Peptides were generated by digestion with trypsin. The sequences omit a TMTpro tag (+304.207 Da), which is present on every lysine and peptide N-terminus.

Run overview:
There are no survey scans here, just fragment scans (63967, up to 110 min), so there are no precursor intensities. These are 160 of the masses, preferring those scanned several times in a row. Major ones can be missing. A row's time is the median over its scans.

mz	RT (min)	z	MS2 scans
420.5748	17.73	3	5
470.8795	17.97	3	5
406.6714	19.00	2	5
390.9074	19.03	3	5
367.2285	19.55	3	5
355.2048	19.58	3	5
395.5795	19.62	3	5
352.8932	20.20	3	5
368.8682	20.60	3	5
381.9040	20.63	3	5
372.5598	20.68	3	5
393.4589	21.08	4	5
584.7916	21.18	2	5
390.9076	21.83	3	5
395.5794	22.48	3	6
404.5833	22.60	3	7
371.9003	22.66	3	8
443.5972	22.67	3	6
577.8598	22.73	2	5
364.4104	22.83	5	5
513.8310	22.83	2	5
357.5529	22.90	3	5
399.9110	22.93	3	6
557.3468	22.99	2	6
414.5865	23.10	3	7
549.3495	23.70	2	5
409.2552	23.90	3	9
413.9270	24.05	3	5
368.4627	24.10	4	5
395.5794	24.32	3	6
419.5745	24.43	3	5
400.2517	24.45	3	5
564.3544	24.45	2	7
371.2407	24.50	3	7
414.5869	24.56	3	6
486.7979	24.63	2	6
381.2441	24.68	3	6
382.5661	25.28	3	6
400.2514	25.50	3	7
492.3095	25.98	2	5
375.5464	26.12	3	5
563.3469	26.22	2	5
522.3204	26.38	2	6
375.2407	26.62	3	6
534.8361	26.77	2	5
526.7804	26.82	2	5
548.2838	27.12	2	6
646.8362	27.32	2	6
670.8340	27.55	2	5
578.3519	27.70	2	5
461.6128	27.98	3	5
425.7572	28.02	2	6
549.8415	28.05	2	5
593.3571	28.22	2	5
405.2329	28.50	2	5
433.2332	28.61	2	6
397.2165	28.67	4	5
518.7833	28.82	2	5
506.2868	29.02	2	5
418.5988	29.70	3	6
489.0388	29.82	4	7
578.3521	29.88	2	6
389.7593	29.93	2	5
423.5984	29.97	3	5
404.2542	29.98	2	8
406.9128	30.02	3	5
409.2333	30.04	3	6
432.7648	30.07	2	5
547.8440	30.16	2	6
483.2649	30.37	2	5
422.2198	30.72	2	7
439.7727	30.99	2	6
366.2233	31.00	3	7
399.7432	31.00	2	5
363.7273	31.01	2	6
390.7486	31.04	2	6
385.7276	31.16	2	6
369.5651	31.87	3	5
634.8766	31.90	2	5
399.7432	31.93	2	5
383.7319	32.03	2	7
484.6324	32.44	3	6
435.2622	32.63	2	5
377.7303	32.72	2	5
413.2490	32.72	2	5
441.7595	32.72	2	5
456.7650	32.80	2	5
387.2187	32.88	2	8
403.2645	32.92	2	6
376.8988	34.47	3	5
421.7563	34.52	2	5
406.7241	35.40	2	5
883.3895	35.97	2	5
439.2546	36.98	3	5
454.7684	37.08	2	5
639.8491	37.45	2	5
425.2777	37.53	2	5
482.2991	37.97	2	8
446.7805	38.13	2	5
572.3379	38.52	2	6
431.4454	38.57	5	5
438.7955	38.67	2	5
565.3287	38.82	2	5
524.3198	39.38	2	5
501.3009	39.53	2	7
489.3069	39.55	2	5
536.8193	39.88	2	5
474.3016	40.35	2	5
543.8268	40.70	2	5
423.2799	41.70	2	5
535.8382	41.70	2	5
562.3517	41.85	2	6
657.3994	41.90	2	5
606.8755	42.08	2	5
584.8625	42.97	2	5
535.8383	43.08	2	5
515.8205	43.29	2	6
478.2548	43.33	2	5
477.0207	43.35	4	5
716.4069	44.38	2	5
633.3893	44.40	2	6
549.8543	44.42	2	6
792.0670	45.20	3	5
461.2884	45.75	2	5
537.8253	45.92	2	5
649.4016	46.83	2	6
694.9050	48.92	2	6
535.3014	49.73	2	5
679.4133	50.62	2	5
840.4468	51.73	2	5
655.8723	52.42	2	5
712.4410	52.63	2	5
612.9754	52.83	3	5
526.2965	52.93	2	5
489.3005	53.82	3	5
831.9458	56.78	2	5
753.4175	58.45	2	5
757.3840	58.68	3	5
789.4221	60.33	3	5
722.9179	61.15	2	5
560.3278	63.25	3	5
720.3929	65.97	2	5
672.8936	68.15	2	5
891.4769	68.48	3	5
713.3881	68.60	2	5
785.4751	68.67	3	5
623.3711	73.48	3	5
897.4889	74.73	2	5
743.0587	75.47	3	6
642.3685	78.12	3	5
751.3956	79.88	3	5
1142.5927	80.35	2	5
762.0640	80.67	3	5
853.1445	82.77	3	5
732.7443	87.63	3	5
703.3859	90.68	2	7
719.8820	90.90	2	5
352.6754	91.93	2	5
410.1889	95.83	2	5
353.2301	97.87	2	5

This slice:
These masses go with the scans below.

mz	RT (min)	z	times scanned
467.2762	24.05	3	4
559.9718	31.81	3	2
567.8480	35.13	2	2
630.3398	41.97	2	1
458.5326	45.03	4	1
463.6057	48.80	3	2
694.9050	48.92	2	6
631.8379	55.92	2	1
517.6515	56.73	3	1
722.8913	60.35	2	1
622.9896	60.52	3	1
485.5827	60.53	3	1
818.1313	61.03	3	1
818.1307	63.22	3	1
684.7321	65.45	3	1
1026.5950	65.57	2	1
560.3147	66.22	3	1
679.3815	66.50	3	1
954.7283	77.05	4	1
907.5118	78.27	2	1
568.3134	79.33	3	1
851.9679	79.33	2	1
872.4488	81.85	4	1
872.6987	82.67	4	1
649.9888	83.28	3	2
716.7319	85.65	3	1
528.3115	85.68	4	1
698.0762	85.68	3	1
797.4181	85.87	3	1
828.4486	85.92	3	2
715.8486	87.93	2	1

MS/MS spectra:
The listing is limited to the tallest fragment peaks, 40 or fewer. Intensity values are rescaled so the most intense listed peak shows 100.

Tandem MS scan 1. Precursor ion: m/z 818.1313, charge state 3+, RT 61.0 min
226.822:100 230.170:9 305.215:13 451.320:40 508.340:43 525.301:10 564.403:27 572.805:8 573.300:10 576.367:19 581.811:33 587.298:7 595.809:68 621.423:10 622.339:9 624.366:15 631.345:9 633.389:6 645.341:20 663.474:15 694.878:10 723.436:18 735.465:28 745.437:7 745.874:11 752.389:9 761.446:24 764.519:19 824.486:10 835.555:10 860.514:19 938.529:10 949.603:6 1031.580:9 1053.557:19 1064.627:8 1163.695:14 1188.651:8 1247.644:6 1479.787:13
Likeliest peptide: GYVVTNN[Deamidated]HVVDNATVIK (95%); else GYVVTN[Deamidated]NHVVDNATVIK (5%)
These differ only in where the modification sits.
Interpreted peaks (best match): y1 +K (451.320) | y2 +I (564.403) | y3 +V (663.474) | y4 +T (764.519) | y5 +A (835.555) | y6 +N (949.603) | y7 +D (1064.627) | y8 +V (1163.695) | b2 +GY (525.301) | b3 +V (624.366) | b4 +V (723.436) | b5 +T (824.486) | b6 +N (938.529) | b7 +N[Deamidated] (1053.557) | b8^2 +H (595.809) | b9^2 +V (645.341) | b10^2 +V (694.878) | b11^2 +D (752.389) | b8-NH3^2 (587.298) | cleaved tag (305.215)

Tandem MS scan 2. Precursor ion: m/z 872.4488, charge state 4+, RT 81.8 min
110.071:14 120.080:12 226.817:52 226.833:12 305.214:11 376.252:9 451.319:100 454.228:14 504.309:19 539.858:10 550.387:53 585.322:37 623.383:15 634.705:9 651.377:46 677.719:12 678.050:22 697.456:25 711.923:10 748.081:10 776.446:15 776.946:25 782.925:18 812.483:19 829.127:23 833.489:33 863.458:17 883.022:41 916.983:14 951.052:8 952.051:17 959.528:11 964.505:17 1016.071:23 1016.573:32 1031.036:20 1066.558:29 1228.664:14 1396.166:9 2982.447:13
Likeliest peptide: AQFPDTPYIARPGNINAWDNEDFVK (90%)
Interpreted peaks: y1 +K (451.319) | y2 +V (550.387) | y3 +F (697.456) | y4 +D (812.483) | b1 +A (376.252) | b2 +Q (504.309) | b3 +F (651.377) | b5 +PD (863.458) | b6 +T (964.505) | b11^2 (782.925) | b14^2 +PGN (916.983) | y15-H2O^2 (1031.036) | a3 (623.383) | immonium F (120.080) | cleaved tag (305.214)

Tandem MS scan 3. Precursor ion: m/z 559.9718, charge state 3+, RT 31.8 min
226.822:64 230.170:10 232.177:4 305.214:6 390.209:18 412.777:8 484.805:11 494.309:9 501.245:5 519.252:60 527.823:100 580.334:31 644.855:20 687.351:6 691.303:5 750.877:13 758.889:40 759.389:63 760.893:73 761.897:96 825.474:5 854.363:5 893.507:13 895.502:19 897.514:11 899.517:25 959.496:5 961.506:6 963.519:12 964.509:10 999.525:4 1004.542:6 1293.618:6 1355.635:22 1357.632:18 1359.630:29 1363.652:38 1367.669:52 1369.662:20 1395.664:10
Likeliest peptide: SKYGDETNR (98%)
Interpreted peaks: y3 +TNR (390.209) | y4 +E (519.252) | y6 +GD (691.303) | y7 +Y (854.363) | b2^2 +SK (412.777) | b3^2 +Y (494.309) | b5^2 +GD (580.334) | b6^2 +E (644.855) | y4-H2O (501.245) | cleaved tag (305.214)

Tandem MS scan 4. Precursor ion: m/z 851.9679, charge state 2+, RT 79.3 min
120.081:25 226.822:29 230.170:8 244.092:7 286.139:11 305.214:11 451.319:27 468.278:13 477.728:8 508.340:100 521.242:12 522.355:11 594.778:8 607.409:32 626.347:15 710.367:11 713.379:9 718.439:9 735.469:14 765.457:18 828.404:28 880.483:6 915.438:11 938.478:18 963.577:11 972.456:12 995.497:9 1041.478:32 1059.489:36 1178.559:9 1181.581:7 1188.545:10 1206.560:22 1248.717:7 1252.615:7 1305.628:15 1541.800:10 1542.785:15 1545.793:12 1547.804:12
Likeliest peptide: FEELDGWAK (99%)
Interpreted peaks: y1 +K (451.319) | y2 +A (522.355) | y4 +GW (765.457) | y5 +D (880.483) | b3 +FEE (710.367) | b5 +LD (938.478) | b6 +G (995.497) | b7 +W (1181.581) | b8 +A (1252.615) | LDG internal (286.139) | immonium F (120.081) | cleaved tag (305.214)

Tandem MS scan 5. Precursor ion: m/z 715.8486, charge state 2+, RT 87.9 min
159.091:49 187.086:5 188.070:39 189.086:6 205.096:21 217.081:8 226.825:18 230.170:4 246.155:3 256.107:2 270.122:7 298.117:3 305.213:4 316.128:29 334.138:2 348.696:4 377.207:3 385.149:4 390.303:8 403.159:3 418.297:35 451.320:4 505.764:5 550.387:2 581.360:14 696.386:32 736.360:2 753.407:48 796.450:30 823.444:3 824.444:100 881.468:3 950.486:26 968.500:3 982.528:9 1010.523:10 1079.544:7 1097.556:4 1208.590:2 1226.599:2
Likeliest peptide: LYDGAWSEW (99%)
Interpreted peaks: y1 +W (205.096) | y2 +E (334.138) | b1 +L (418.297) | b2 +Y (581.360) | b3 +D (696.386) | b4 +G (753.407) | b5 +A (824.444) | b6 +W (1010.523) | b7 +S (1097.556) | b8 +E (1226.599) | y1-H2O (187.086) | y2-H2O (316.128) | y3-H2O (403.159) | b7-H2O (1079.544) | b8-H2O (1208.590) | a1 (390.303) | a5 (796.450) | a6 (982.528) | SE-CO internal (189.086) | SE internal (217.081) | immonium W (159.091) | cleaved tag (305.213)

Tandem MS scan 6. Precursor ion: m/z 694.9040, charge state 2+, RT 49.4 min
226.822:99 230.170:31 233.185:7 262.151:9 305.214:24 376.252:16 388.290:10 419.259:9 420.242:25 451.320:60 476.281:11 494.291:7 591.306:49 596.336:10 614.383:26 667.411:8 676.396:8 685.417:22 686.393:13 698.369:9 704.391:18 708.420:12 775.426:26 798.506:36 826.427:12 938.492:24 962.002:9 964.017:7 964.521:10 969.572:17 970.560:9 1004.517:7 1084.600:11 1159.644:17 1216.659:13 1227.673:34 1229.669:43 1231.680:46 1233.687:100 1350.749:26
Likeliest peptide: NGN[Deamidated]LAYK (80%); else N[Deamidated]GNLAYK (20%)
These differ only in where the modification sits.
Interpreted peaks (best match): y1 +K (451.320) | y2 +Y (614.383) | y3 +A (685.417) | y4 +L (798.506) | y6 +GN[Deamidated] (970.560) | b1 +N (419.259) | b2 +G (476.281) | b3 +N[Deamidated] (591.306) | b4 +L (704.391) | b5 +A (775.426) | b6 +Y (938.492) | y3-H2O (667.411) | a4 (676.396) | prec-NH3^2 (686.393) | cleaved tag (305.214)

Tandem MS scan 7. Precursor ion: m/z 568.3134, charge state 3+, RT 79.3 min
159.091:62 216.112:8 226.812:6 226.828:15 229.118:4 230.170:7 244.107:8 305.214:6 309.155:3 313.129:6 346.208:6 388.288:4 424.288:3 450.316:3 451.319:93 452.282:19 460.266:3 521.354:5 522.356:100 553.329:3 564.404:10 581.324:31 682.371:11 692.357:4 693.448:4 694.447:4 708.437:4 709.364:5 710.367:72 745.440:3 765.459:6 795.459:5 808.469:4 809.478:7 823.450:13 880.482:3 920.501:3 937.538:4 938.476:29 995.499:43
The same neutral mass as scan 4, at another charge and at about the same time. Shared peaks include that scan's b3, b5, b6, y1, y2, y4 and y5.
Likeliest peptide: FEELDGWAK (99%)
Interpreted peaks: y1 +K (451.319) | y2 +A (522.356) | y3 +W (708.437) | y4 +G (765.459) | y5 +D (880.482) | b1 +F (452.282) | b2 +E (581.324) | b3 +E (710.367) | b4 +L (823.450) | b5 +D (938.476) | b6 +G (995.499) | y3-NH3^2 (346.208) | b3-H2O (692.357) | a1 (424.288) | a2 (553.329) | a3 (682.371) | a4 (795.459) | GW-CO internal (216.112) | LD internal (229.118) | GW internal (244.107) | immonium W (159.091) | cleaved tag (305.214)

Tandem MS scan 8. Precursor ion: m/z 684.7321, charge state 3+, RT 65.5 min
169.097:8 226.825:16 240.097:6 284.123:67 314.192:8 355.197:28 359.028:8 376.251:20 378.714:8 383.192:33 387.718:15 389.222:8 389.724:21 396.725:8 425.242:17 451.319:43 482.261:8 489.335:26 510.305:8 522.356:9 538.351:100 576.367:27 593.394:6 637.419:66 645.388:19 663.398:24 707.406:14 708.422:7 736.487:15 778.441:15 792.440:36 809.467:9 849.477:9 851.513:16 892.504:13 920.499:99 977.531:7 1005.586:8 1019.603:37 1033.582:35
Likeliest peptide: AISSEQIPADVVSK (99%)
Interpreted peaks: y1 +K (451.319) | y2 +S (538.351) | y3 +V (637.419) | y4 +V (736.487) | y5 +D (851.513) | y7 +PA (1019.603) | y7^2 (510.305) | b1 +A (376.251) | b2 +I (489.335) | b3 +S (576.367) | b4 +S (663.398) | b5 +E (792.440) | b6 +Q (920.499) | b7 +I (1033.582) | b4-H2O (645.388) | a6 (892.504) | a7 (1005.586) | PA internal (169.097) | PAD internal (284.123) | PADV internal (383.192) | PADVV internal (482.261)

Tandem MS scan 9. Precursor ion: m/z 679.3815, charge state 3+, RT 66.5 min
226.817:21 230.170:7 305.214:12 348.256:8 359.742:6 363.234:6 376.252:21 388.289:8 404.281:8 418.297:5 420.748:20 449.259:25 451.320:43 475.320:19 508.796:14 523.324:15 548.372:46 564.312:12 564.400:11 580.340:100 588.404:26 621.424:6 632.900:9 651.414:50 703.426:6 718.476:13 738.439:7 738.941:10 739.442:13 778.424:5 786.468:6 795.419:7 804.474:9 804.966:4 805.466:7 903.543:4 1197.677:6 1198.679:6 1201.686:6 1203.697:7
Likeliest peptide: VAIHDGFTLDDPK (99%)
Interpreted peaks: y1 +K (451.320) | y2 +P (548.372) | y4 +DD (778.424) | b1 +V (404.281) | b2 +A (475.320) | b3 +I (588.404) | b4^2 +H (363.234) | b5^2 +D (420.748) | b6^2 +G (449.259) | b8-H2O^2 (564.312) | cleaved tag (305.214)

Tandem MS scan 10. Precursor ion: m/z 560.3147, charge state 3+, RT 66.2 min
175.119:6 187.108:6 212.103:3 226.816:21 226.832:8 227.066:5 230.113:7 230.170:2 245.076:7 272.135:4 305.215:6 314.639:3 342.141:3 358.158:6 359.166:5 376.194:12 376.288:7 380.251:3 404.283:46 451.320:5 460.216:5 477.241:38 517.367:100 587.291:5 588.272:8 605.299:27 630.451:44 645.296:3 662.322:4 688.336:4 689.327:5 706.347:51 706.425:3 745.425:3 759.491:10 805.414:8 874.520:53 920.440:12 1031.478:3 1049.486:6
Likeliest peptide: VLIEDVTQTSNR (99%)
Interpreted peaks: y1 +R (175.119) | y3 +SN (376.194) | y4 +T (477.241) | y5 +Q (605.299) | y6 +T (706.347) | y7 +V (805.414) | y8 +D (920.440) | y9 +E (1049.486) | b1 +V (404.283) | b2 +L (517.367) | b3 +I (630.451) | b4 +E (759.491) | b5 +D (874.520) | y2-NH3 (272.135) | y3-NH3 (359.166) | y4-NH3 (460.216) | y5-H2O (587.291) | y5-NH3 (588.272) | y6-H2O (688.336) | y6-NH3 (689.327) | y9-H2O (1031.478) | a1 (376.288) | TQ-H2O internal (212.103) | ED-H2O internal (227.066) | TQ internal (230.113) | ED internal (245.076) | IED internal (358.158) | cleaved tag (305.215)

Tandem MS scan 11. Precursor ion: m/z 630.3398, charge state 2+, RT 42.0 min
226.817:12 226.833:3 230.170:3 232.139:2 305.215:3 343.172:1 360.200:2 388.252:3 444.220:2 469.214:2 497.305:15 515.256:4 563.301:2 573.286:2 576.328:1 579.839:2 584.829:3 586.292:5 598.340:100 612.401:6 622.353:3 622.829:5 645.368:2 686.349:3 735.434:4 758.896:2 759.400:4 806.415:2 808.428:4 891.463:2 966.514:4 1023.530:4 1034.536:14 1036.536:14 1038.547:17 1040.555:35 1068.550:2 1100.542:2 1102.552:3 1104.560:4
Likeliest peptide: M[Oxidation]YALTQGR (90%)
Interpreted peaks: y2 +GR (232.139) | y3 +Q (360.200) | y6 +ALT (645.368) | y7 +Y (808.428) | b3 +M[Oxidation]YA (686.349) | y3-NH3 (343.172) | y4-NH3 (444.220) | b3-CH4SO (622.353) | b4-CH4SO (735.434) | b7-NH3 (1068.550) | prec-CH4SO^2 (598.340) | cleaved tag (305.215)

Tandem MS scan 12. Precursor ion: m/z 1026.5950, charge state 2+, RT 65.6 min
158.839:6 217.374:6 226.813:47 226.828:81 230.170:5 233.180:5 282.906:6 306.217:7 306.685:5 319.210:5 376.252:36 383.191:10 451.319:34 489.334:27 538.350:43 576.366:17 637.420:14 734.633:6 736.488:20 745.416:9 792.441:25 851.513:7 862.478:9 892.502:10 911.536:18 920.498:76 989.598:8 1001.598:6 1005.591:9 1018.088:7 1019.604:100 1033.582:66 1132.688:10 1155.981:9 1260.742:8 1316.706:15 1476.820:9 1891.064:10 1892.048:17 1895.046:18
The same neutral mass as scan 8, at another charge and at about the same time. The peaks in common include that scan's b6, b7, y1, y2, y3, y4, y5 and y7.
Likeliest peptide: AISSEQIPADVVSK (99%)
Interpreted peaks: y1 +K (451.319) | y2 +S (538.350) | y3 +V (637.420) | y4 +V (736.488) | y5 +D (851.513) | y7 +PA (1019.604) | y8 +I (1132.688) | y9 +Q (1260.742) | y11 +SE (1476.820) | b1 +A (376.252) | b2 +I (489.334) | b3 +S (576.366) | b5 +SE (792.441) | b6 +Q (920.498) | b7 +I (1033.582) | b10 +PAD (1316.706) | y7-H2O (1001.598) | a6 (892.502) | a7 (1005.591) | prec-NH3^2 (1018.088) | PADV internal (383.191)

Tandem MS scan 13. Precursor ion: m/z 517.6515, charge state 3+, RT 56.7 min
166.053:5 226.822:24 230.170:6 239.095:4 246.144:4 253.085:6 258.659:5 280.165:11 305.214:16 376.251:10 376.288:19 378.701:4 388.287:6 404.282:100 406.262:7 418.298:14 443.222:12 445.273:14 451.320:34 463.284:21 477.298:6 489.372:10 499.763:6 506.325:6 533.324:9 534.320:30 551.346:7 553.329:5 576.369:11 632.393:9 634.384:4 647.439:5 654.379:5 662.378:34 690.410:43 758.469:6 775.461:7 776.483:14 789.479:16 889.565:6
Likeliest peptide: ASAQLET[Dehydrated]IK (80%); else ASAQLE[Dehydrated]TIK (5%)
These differ only in where the modification sits.
Interpreted peaks (best match): y1 +K (451.320) | y3 +T[Dehydrated]I (647.439) | y4 +E (776.483) | y5 +L (889.565) | b1 +A (376.251) | b2 +S (463.284) | b3 +A (534.320) | b4 +Q (662.378) | b5 +L (775.461) | y4-H2O (758.469) | b2-H2O (445.273) | a3 (506.325) | a4 (634.384) | cleaved tag (305.214)

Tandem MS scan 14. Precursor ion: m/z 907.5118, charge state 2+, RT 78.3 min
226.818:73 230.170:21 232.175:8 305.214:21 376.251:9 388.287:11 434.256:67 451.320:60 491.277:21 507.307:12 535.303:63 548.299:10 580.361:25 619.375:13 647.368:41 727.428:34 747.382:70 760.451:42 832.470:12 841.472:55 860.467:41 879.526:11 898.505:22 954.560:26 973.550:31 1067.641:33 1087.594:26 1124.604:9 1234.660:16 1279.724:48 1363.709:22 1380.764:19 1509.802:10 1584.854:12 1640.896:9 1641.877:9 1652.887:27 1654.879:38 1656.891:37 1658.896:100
Likeliest peptide: ETPDLLNFEK (99%)
Interpreted peaks: y1 +K (451.320) | y2 +E (580.361) | y3 +F (727.428) | y4 +N (841.472) | y5 +L (954.560) | y6 +L (1067.641) | y8 +PD (1279.724) | y9 +T (1380.764) | b1 +E (434.256) | b2 +T (535.303) | b4 +PD (747.382) | b5 +L (860.467) | b6 +L (973.550) | b7 +N (1087.594) | b8 +F (1234.660) | b9 +E (1363.709) | a2 (507.307) | a5 (832.470) | prec-H2O^2 (898.505) | cleaved tag (305.214)

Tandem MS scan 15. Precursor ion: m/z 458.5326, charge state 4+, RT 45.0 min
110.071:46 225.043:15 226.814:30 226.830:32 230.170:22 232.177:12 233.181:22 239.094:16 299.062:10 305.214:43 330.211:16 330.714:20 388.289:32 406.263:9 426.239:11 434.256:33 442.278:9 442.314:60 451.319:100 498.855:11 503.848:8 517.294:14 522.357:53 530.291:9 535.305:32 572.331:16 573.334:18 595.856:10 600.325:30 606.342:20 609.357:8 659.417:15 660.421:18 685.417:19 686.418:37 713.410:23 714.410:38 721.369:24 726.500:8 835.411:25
Likeliest peptide: ETADNLKK (99%)
Interpreted peaks: y1 +K (451.319) | y2^2 +K (442.314) | y3^2 +L (498.855) | b1 +E (434.256) | b2 +T (535.305) | b3 +A (606.342) | b4 +D (721.369) | b5 +N (835.411) | b2-H2O (517.294) | a1 (406.263) | cleaved tag (305.214)

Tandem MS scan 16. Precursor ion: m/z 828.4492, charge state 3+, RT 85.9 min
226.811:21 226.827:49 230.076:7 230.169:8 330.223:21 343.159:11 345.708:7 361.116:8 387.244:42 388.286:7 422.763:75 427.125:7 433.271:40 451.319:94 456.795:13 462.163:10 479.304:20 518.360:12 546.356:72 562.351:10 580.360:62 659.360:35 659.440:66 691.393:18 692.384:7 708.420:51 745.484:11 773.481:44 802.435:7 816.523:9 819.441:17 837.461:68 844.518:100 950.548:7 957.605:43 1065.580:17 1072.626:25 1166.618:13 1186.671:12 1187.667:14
Likeliest peptide: QIINAIDNMTDIEQEK (99%)
Interpreted peaks: y1 +K (451.319) | y2 +E (580.360) | y3 +Q (708.420) | y4 +E (837.461) | y5 +I (950.548) | y6 +D (1065.580) | y7 +T (1166.618) | b1 +Q (433.271) | b2 +I (546.356) | b3 +I (659.440) | b4 +N (773.481) | b5 +A (844.518) | b6 +I (957.605) | b7 +D (1072.626) | b8 +N (1186.671) | y2-H2O (562.351) | y3-NH3 (691.393) | y3-H2O^2 (345.708) | a2 (518.360) | a4 (745.484) | a5 (816.523) | DN internal (230.076) | IDN internal (343.159) | DNM internal (361.116) | DNMT internal (462.163) | b8+i (1187.667)

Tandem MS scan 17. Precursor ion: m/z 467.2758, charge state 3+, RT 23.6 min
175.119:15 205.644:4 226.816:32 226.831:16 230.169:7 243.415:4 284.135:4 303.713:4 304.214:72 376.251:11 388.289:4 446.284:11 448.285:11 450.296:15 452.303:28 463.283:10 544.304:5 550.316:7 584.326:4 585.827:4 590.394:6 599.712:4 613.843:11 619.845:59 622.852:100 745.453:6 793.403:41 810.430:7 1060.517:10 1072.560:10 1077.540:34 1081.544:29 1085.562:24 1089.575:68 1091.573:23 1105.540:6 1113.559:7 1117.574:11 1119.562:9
Likeliest peptide: ASSQDKR (75%)
Interpreted peaks: y1 +R (175.119) | y2^2 +K (304.214) | b1 +A (376.251) | b2 +S (463.283) | b3 +S (550.316) | b5 +QD (793.403) | y2-NH3 (590.394)

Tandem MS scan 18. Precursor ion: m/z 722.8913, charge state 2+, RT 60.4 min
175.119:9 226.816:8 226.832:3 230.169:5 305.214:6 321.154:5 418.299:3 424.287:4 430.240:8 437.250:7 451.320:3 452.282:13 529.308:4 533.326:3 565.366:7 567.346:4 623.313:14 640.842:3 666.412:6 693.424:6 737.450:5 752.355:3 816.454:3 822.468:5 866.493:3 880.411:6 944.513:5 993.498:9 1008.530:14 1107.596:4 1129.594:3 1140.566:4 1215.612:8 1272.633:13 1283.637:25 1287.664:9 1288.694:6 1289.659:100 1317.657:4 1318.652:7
Likeliest peptide: FIQEGEVYR (99%)
Interpreted peaks: y1 +R (175.119) | y3 +VY (437.250) | y5 +GE (623.313) | y6 +E (752.355) | y7 +Q (880.411) | y8 +I (993.498) | b1 +F (452.282) | b2 +I (565.366) | b3 +Q (693.424) | b4 +E (822.468) | b6 +GE (1008.530) | b7 +V (1107.596) | y2-NH3 (321.154) | a1 (424.287) | cleaved tag (305.214)

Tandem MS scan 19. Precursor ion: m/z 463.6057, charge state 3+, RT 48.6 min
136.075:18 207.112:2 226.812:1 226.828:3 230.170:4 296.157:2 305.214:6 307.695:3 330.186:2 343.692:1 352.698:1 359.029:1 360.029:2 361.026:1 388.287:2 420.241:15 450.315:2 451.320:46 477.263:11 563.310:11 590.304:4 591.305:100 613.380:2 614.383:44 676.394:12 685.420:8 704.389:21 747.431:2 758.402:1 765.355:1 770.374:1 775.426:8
Likeliest peptide: N[Deamidated]GNLAYK (99%)
Interpreted peaks: y1 +K (451.320) | y2 +Y (614.383) | y2^2 (307.695) | y3 +A (685.420) | b1 +N[Deamidated] (420.241) | b2 +G (477.263) | b3 +N (591.305) | b4 +L (704.389) | b5 +A (775.426) | b5-NH3 (758.402) | a3 (563.310) | a4 (676.394) | a5 (747.431) | immonium Y (136.075) | cleaved tag (305.214)

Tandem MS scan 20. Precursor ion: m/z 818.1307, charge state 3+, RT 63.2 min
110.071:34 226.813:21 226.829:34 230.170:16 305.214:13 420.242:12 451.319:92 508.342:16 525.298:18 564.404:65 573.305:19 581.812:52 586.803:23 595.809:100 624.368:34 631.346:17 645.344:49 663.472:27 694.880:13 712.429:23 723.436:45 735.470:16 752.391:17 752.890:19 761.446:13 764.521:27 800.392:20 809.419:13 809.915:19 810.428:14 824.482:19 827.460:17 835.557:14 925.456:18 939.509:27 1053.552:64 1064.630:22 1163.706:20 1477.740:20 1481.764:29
The same precursor as scan 1, but 2 min later. A modification may sit on another residue here, which would move the fragments between the two sites. The peaks in common include that scan's b10^2, b11^2, y1, y2, y3, y4, y5 and y7.
Likeliest peptide: GYVVTN[Deamidated]NHVVDNATVIK (90%); else GYVVTNN[Deamidated]HVVDNATVIK (5%)
These differ only in where the modification sits.
Interpreted peaks (best match): y1 +K (451.319) | y2 +I (564.404) | y3 +V (663.472) | y4 +T (764.521) | y5 +A (835.557) | y7 +DN (1064.630) | b2 +GY (525.298) | b3 +V (624.368) | b4 +V (723.436) | b5 +T (824.482) | b6 +N[Deamidated] (939.509) | b7 +N (1053.552) | b8^2 +H (595.809) | b9^2 +V (645.344) | b10^2 +V (694.880) | b11^2 +D (752.391) | b12^2 +N (809.419) | b8-H2O^2 (586.803) | immonium H (110.071) | cleaved tag (305.214) | b11^2+i (752.890) | b12^2+i (809.915)

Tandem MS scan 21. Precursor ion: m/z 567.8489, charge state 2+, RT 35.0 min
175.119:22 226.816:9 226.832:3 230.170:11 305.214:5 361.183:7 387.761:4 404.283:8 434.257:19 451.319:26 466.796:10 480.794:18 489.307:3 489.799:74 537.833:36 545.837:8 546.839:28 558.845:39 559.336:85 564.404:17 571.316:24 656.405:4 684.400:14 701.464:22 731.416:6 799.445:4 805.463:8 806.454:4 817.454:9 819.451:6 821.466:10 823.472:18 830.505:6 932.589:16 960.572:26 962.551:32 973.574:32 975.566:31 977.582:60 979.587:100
Likeliest peptide: VTLRGER (50%)
Interpreted peaks: y1 +R (175.119) | y3 +GE (361.183) | y6 +TLR (731.416) | b1 +V (404.283) | b4^2 +TLR (387.761) | b6 +GE (960.572) | b6^2 (480.794) | a6 (932.589) | prec-H2O^2 (558.845) | prec-NH3^2 (559.336) | cleaved tag (305.214)

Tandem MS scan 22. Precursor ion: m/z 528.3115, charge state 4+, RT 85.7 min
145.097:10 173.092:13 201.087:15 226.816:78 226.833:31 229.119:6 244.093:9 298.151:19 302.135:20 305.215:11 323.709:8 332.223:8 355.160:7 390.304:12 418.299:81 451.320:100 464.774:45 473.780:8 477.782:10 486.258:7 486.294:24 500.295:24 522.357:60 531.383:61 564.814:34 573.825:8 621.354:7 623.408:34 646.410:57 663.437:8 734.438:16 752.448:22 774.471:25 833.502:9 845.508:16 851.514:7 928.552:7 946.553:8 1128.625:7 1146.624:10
Likeliest peptide: LIDQATAEIVETAK (99%)
Interpreted peaks: y1 +K (451.320) | y2 +A (522.357) | y3 +T (623.408) | y4 +E (752.448) | y5 +V (851.514) | b1 +L (418.299) | b2 +I (531.383) | b3 +D (646.410) | b4 +Q (774.471) | b5 +A (845.508) | b6 +T (946.553) | b8 +AE (1146.624) | y4-H2O (734.438) | y5-H2O (833.502) | b6-H2O (928.552) | b8-H2O (1128.625) | a1 (390.304) | AT-CO internal (145.097) | AT internal (173.092) | AE internal (201.087) | ID internal (229.119) | DQ internal (244.093) | TAE internal (302.135) | cleaved tag (305.215)

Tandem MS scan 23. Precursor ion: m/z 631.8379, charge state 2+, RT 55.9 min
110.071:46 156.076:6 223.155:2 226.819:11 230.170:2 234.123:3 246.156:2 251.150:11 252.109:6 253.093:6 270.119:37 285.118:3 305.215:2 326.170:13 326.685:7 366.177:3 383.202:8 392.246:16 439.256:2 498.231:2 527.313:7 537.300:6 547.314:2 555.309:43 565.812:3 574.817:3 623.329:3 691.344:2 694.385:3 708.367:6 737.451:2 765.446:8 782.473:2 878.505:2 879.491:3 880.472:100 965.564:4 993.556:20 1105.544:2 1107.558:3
Likeliest peptide: SYPLDIHN (99%)
Interpreted peaks: y2 +HN (270.119) | y3 +I (383.202) | y4 +D (498.231) | y6 +PL (708.367) | b1 +S (392.246) | b2 +Y (555.309) | b4 +PL (765.446) | b5 +D (880.472) | b6 +I (993.556) | b7^2 +H (565.812) | y2-H2O (252.109) | y2-NH3 (253.093) | y3-NH3 (366.177) | y6-NH3 (691.344) | b2-H2O (537.300) | a2 (527.313) | a4 (737.451) | a6 (965.564) | prec-NH3^2 (623.329) | IH-CO internal (223.155) | IH internal (251.150) | PLD internal (326.170) | PLDI internal (439.256) | immonium H (110.071) | cleaved tag (305.215)

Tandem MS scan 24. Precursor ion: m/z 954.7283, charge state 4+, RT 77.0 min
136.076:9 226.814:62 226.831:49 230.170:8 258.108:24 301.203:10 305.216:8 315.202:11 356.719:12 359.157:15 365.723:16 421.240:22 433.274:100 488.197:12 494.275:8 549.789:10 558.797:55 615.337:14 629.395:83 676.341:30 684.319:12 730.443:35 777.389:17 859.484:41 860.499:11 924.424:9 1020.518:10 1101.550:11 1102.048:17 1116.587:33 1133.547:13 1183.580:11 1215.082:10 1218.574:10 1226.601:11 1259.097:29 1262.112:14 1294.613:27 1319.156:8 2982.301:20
Likeliest peptide: QPVTEQEIASYYEQNKNNFM[Oxidation]TPEQFR (90%)
Interpreted peaks: y5 (676.341) | y6 +T (777.389) | y7 +M[Oxidation] (924.424) | y15^2 (1133.547) | y16^2 +Y (1215.082) | b1 +Q (433.274) | b3 +PV (629.395) | b4 +T (730.443) | b5 +E (859.484) | b7 +QE (1116.587) | y15-CH4SO^2 (1101.550) | EQ internal (258.108) | TEQ internal (359.157) | TEQE internal (488.197) | PVTEQE internal (684.319) | immonium Y (136.076) | cleaved tag (305.216) | y15-CH4SO^2+i (1102.048)

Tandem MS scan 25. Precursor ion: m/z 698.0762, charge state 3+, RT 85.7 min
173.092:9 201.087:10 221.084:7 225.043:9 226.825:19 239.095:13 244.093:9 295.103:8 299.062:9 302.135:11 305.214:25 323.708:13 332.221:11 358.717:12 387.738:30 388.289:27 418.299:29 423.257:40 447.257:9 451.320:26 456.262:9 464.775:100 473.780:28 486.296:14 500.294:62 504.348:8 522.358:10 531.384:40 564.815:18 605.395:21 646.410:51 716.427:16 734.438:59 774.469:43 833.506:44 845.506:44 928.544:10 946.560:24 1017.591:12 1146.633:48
Relative to scan 22, this peptide measures about 18.01 Da lighter. Recurring here: that scan's b2, b3, b4, b5, b6, b8, y1 and y2. Moved by the same mass: scan 22's y3 to 605.395, y4 to 734.438, y5 to 833.506.
Likeliest peptide: LIDQATAEIVET[Dehydrated]AK (85%)
Interpreted peaks: y1 +K (451.320) | y2 +A (522.358) | y3 +T[Dehydrated] (605.395) | y4 +E (734.438) | y5 +V (833.506) | b1 +L (418.299) | b2 +I (531.384) | b3 +D (646.410) | b4 +Q (774.469) | b5 +A (845.506) | b6 +T (946.560) | b7 +A (1017.591) | b8 +E (1146.633) | y2-H2O (504.348) | y4-H2O (716.427) | y4-H2O^2 (358.717) | b6-H2O (928.544) | AT internal (173.092) | AE internal (201.087) | DQ internal (244.093) | TAE internal (302.135) | cleaved tag (305.214)

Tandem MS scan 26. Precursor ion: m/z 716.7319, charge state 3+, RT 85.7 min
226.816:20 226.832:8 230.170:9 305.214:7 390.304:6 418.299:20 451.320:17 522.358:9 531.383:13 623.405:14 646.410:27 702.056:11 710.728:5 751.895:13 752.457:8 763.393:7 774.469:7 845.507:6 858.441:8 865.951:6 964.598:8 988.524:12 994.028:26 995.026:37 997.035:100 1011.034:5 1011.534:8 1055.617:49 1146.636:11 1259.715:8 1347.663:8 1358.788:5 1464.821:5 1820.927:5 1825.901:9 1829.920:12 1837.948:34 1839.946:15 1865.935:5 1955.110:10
Likeliest peptide: no confident match

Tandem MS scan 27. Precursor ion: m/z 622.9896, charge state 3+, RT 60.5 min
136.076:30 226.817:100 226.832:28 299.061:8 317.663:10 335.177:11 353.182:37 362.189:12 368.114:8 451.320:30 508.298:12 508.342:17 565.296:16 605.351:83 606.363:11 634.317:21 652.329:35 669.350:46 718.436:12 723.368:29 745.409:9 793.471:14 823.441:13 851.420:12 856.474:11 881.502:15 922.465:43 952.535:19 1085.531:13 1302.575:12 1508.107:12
Likeliest peptide: EMSAQAYLPHM[Oxidation]LR (99%)
Interpreted peaks: y5 (669.350) | y5^2 (335.177) | b2 +EM (565.296) | b3 +S (652.329) | b4 +A (723.368) | b5 +Q (851.420) | b6 +A (922.465) | b7 +Y (1085.531) | y4-CH4SO (508.298) | y5-CH4SO (605.351) | y6-CH4SO (718.436) | y7-CH4SO (881.502) | y8-CH4SO (952.535) | b3-H2O (634.317) | immonium Y (136.076)

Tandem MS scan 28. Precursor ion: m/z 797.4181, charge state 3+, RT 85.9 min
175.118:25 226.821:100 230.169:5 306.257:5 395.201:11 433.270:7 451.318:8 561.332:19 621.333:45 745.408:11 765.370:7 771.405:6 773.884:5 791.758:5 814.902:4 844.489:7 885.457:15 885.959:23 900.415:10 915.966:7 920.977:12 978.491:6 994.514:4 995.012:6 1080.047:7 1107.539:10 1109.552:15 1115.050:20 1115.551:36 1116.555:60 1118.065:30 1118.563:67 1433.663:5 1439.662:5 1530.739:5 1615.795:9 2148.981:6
Likeliest peptide: GAQPSVPWREEIDAFLDR (99%)
Interpreted peaks: y1 +R (175.118) | y5 (621.333) | y8 +EID (978.491) | y9 +E (1107.539) | y12^2 +PWR (773.884) | b2 +GA (433.270) | b3 +Q (561.332) | b5 +PS (745.408) | b6 +V (844.489) | b11^2 (771.405) | b13^2 +ID (885.457) | b14^2 +A (920.977) | b15^2 +F (994.514) | y12-NH3^2 (765.370) | y13-NH3^2 (814.902) | b13^2+i (885.959) | b15^2+i (995.012)

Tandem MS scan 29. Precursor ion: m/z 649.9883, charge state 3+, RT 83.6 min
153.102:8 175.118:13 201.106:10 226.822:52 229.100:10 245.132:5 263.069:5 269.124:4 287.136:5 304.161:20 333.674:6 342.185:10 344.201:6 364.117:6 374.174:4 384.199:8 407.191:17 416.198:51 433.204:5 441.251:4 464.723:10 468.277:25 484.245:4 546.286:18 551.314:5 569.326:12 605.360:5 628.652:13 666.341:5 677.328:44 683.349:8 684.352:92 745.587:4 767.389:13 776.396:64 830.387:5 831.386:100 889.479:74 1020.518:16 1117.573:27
Likeliest peptide: YTDM[Oxidation]PMLVMLEER (99%)
Interpreted peaks: y1 +R (175.118) | y2 +E (304.161) | y3 +E (433.204) | y4 +L (546.286) | y5 +M (677.328) | y6 +V (776.396) | y7 +L (889.479) | y8 +M (1020.518) | y9 +P (1117.573) | b1 +Y (468.277) | b2 +T (569.326) | b3 +D (684.352) | b4 +M[Oxidation] (831.386) | y2-NH3 (287.136) | b2-H2O (551.314) | b3-H2O (666.341) | b4-CH4SO (767.389) | prec-CH4SO^3 (628.652) | PM-CO internal (201.106) | PM internal (229.100) | ML internal (245.132) | DM[Oxidation] internal (263.069) | PML internal (342.185) | MLV internal (344.201) | TDM[Oxidation] internal (364.117) | MLE internal (374.174) | PMLV internal (441.251)

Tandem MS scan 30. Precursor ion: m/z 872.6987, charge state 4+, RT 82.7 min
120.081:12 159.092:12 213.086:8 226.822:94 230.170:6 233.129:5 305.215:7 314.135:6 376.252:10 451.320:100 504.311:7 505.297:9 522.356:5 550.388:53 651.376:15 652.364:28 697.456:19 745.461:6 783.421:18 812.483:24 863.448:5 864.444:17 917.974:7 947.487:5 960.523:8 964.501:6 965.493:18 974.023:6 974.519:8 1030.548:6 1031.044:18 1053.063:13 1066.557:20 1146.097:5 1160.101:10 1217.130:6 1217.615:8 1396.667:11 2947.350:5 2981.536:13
Against scan 2, the neutral mass is about 1.00 Da heavier. Recurring here: scan 2's b1, y1, y2, y3 and y4. Shifted by that mass, divided by the ion's charge: that scan's b2 to 505.297, b3 to 652.364, b5 to 864.444, b6 to 965.493, b11^2 to 783.421.
Likeliest peptide: AQ[Deamidated]FPDTPYIARPGNINAWDNEDFVK (90%)
Interpreted peaks: y1 +K (451.320) | y2 +V (550.388) | y3 +F (697.456) | y4 +D (812.483) | b1 +A (376.252) | b2 +Q[Deamidated] (505.297) | b3 +F (652.364) | b5 +PD (864.444) | b6 +T (965.493) | b11^2 (783.421) | b15^2 (974.023) | b16^2 +N (1031.044) | b17^2 +A (1066.557) | b19^2 +WD (1217.130) | b6-H2O (947.487) | PD internal (213.086) | PDT internal (314.135) | immonium F (120.081) | immonium W (159.092) | cleaved tag (305.215) | b15^2+i (974.519)

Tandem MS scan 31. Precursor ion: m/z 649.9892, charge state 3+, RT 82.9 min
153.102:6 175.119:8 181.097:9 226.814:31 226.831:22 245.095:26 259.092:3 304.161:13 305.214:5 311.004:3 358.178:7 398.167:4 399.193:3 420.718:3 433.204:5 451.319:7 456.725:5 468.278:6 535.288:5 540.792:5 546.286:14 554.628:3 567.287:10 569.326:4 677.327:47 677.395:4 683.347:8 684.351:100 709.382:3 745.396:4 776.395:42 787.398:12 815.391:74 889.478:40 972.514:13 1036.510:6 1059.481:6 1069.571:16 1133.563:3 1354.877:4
The same precursor as scan 29. A modification may sit on another residue here, which would move the fragments between the two sites. The peaks in common include scan 29's b3, y1, y2, y3, y4, y5, y6 and y7.
Likeliest peptide: YTDMPM[Oxidation]LVMLEER (99%)
Interpreted peaks: y1 +R (175.119) | y2 +E (304.161) | y3 +E (433.204) | y4 +L (546.286) | y5 +M (677.327) | y6 +V (776.395) | y7 +L (889.478) | y8 +M[Oxidation] (1036.510) | y9 +P (1133.563) | y9^2 (567.287) | b1 +Y (468.278) | b2 +T (569.326) | b3 +D (684.351) | b4 +M (815.391) | b6 +PM[Oxidation] (1059.481) | y8-CH4SO (972.514) | y9-CH4SO (1069.571) | y9-CH4SO^2 (535.288) | a4 (787.398) | PM[Oxidation] internal (245.095) | EE internal (259.092) | PM[Oxidation]L internal (358.178) | cleaved tag (305.214)

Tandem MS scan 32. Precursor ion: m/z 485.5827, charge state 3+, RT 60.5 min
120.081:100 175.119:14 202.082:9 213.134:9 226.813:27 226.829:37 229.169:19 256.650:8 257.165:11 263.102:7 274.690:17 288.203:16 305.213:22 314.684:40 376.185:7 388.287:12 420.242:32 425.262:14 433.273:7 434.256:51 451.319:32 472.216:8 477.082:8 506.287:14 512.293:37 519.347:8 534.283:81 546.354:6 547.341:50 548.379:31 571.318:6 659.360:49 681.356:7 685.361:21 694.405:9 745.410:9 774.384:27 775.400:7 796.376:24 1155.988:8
Likeliest peptide: N[Deamidated]NFDFSHLR (95%)
Interpreted peaks: y1 +R (175.119) | y2 +L (288.203) | y3 +H (425.262) | y3^2 (213.134) | y4 +S (512.293) | y4^2 (256.650) | y5 +F (659.360) | y6 +D (774.384) | b1 +N[Deamidated] (420.242) | b2 +N (534.283) | b3 +F (681.356) | b4 +D (796.376) | a2 (506.287) | FD internal (263.102) | immonium F (120.081) | cleaved tag (305.213)

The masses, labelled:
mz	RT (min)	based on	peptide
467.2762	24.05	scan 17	ASSQDKR (uncertain)
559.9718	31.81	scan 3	SKYGDETNR
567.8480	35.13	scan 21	VTLRGER (uncertain)
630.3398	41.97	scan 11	M[Oxidation]YALTQGR
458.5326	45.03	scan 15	ETADNLKK
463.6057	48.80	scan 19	N[Deamidated]GNLAYK
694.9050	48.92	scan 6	NGN[Deamidated]LAYK (site uncertain)
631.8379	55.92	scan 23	SYPLDIHN
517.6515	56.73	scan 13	ASAQLET[Dehydrated]IK (site uncertain)
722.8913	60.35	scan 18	FIQEGEVYR
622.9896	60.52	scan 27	EMSAQAYLPHM[Oxidation]LR
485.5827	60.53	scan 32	N[Deamidated]NFDFSHLR
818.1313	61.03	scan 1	GYVVTNN[Deamidated]HVVDNATVIK (site uncertain)
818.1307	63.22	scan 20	GYVVTN[Deamidated]NHVVDNATVIK (site uncertain)
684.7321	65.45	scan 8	AISSEQIPADVVSK
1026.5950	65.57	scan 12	AISSEQIPADVVSK
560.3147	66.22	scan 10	VLIEDVTQTSNR
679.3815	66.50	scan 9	VAIHDGFTLDDPK
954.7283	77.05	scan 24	QPVTEQEIASYYEQNKNNFM[Oxidation]TPEQFR
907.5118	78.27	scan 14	ETPDLLNFEK
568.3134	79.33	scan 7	FEELDGWAK
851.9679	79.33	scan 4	FEELDGWAK
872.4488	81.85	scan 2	AQFPDTPYIARPGNINAWDNEDFVK
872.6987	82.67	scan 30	AQ[Deamidated]FPDTPYIARPGNINAWDNEDFVK
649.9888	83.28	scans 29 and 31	YTDM[Oxidation]PMLVMLEER
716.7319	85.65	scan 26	unknown
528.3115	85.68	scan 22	LIDQATAEIVETAK
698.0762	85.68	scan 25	LIDQATAEIVET[Dehydrated]AK
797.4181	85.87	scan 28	GAQPSVPWREEIDAFLDR
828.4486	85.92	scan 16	QIINAIDNMTDIEQEK
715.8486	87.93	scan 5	LYDGAWSEW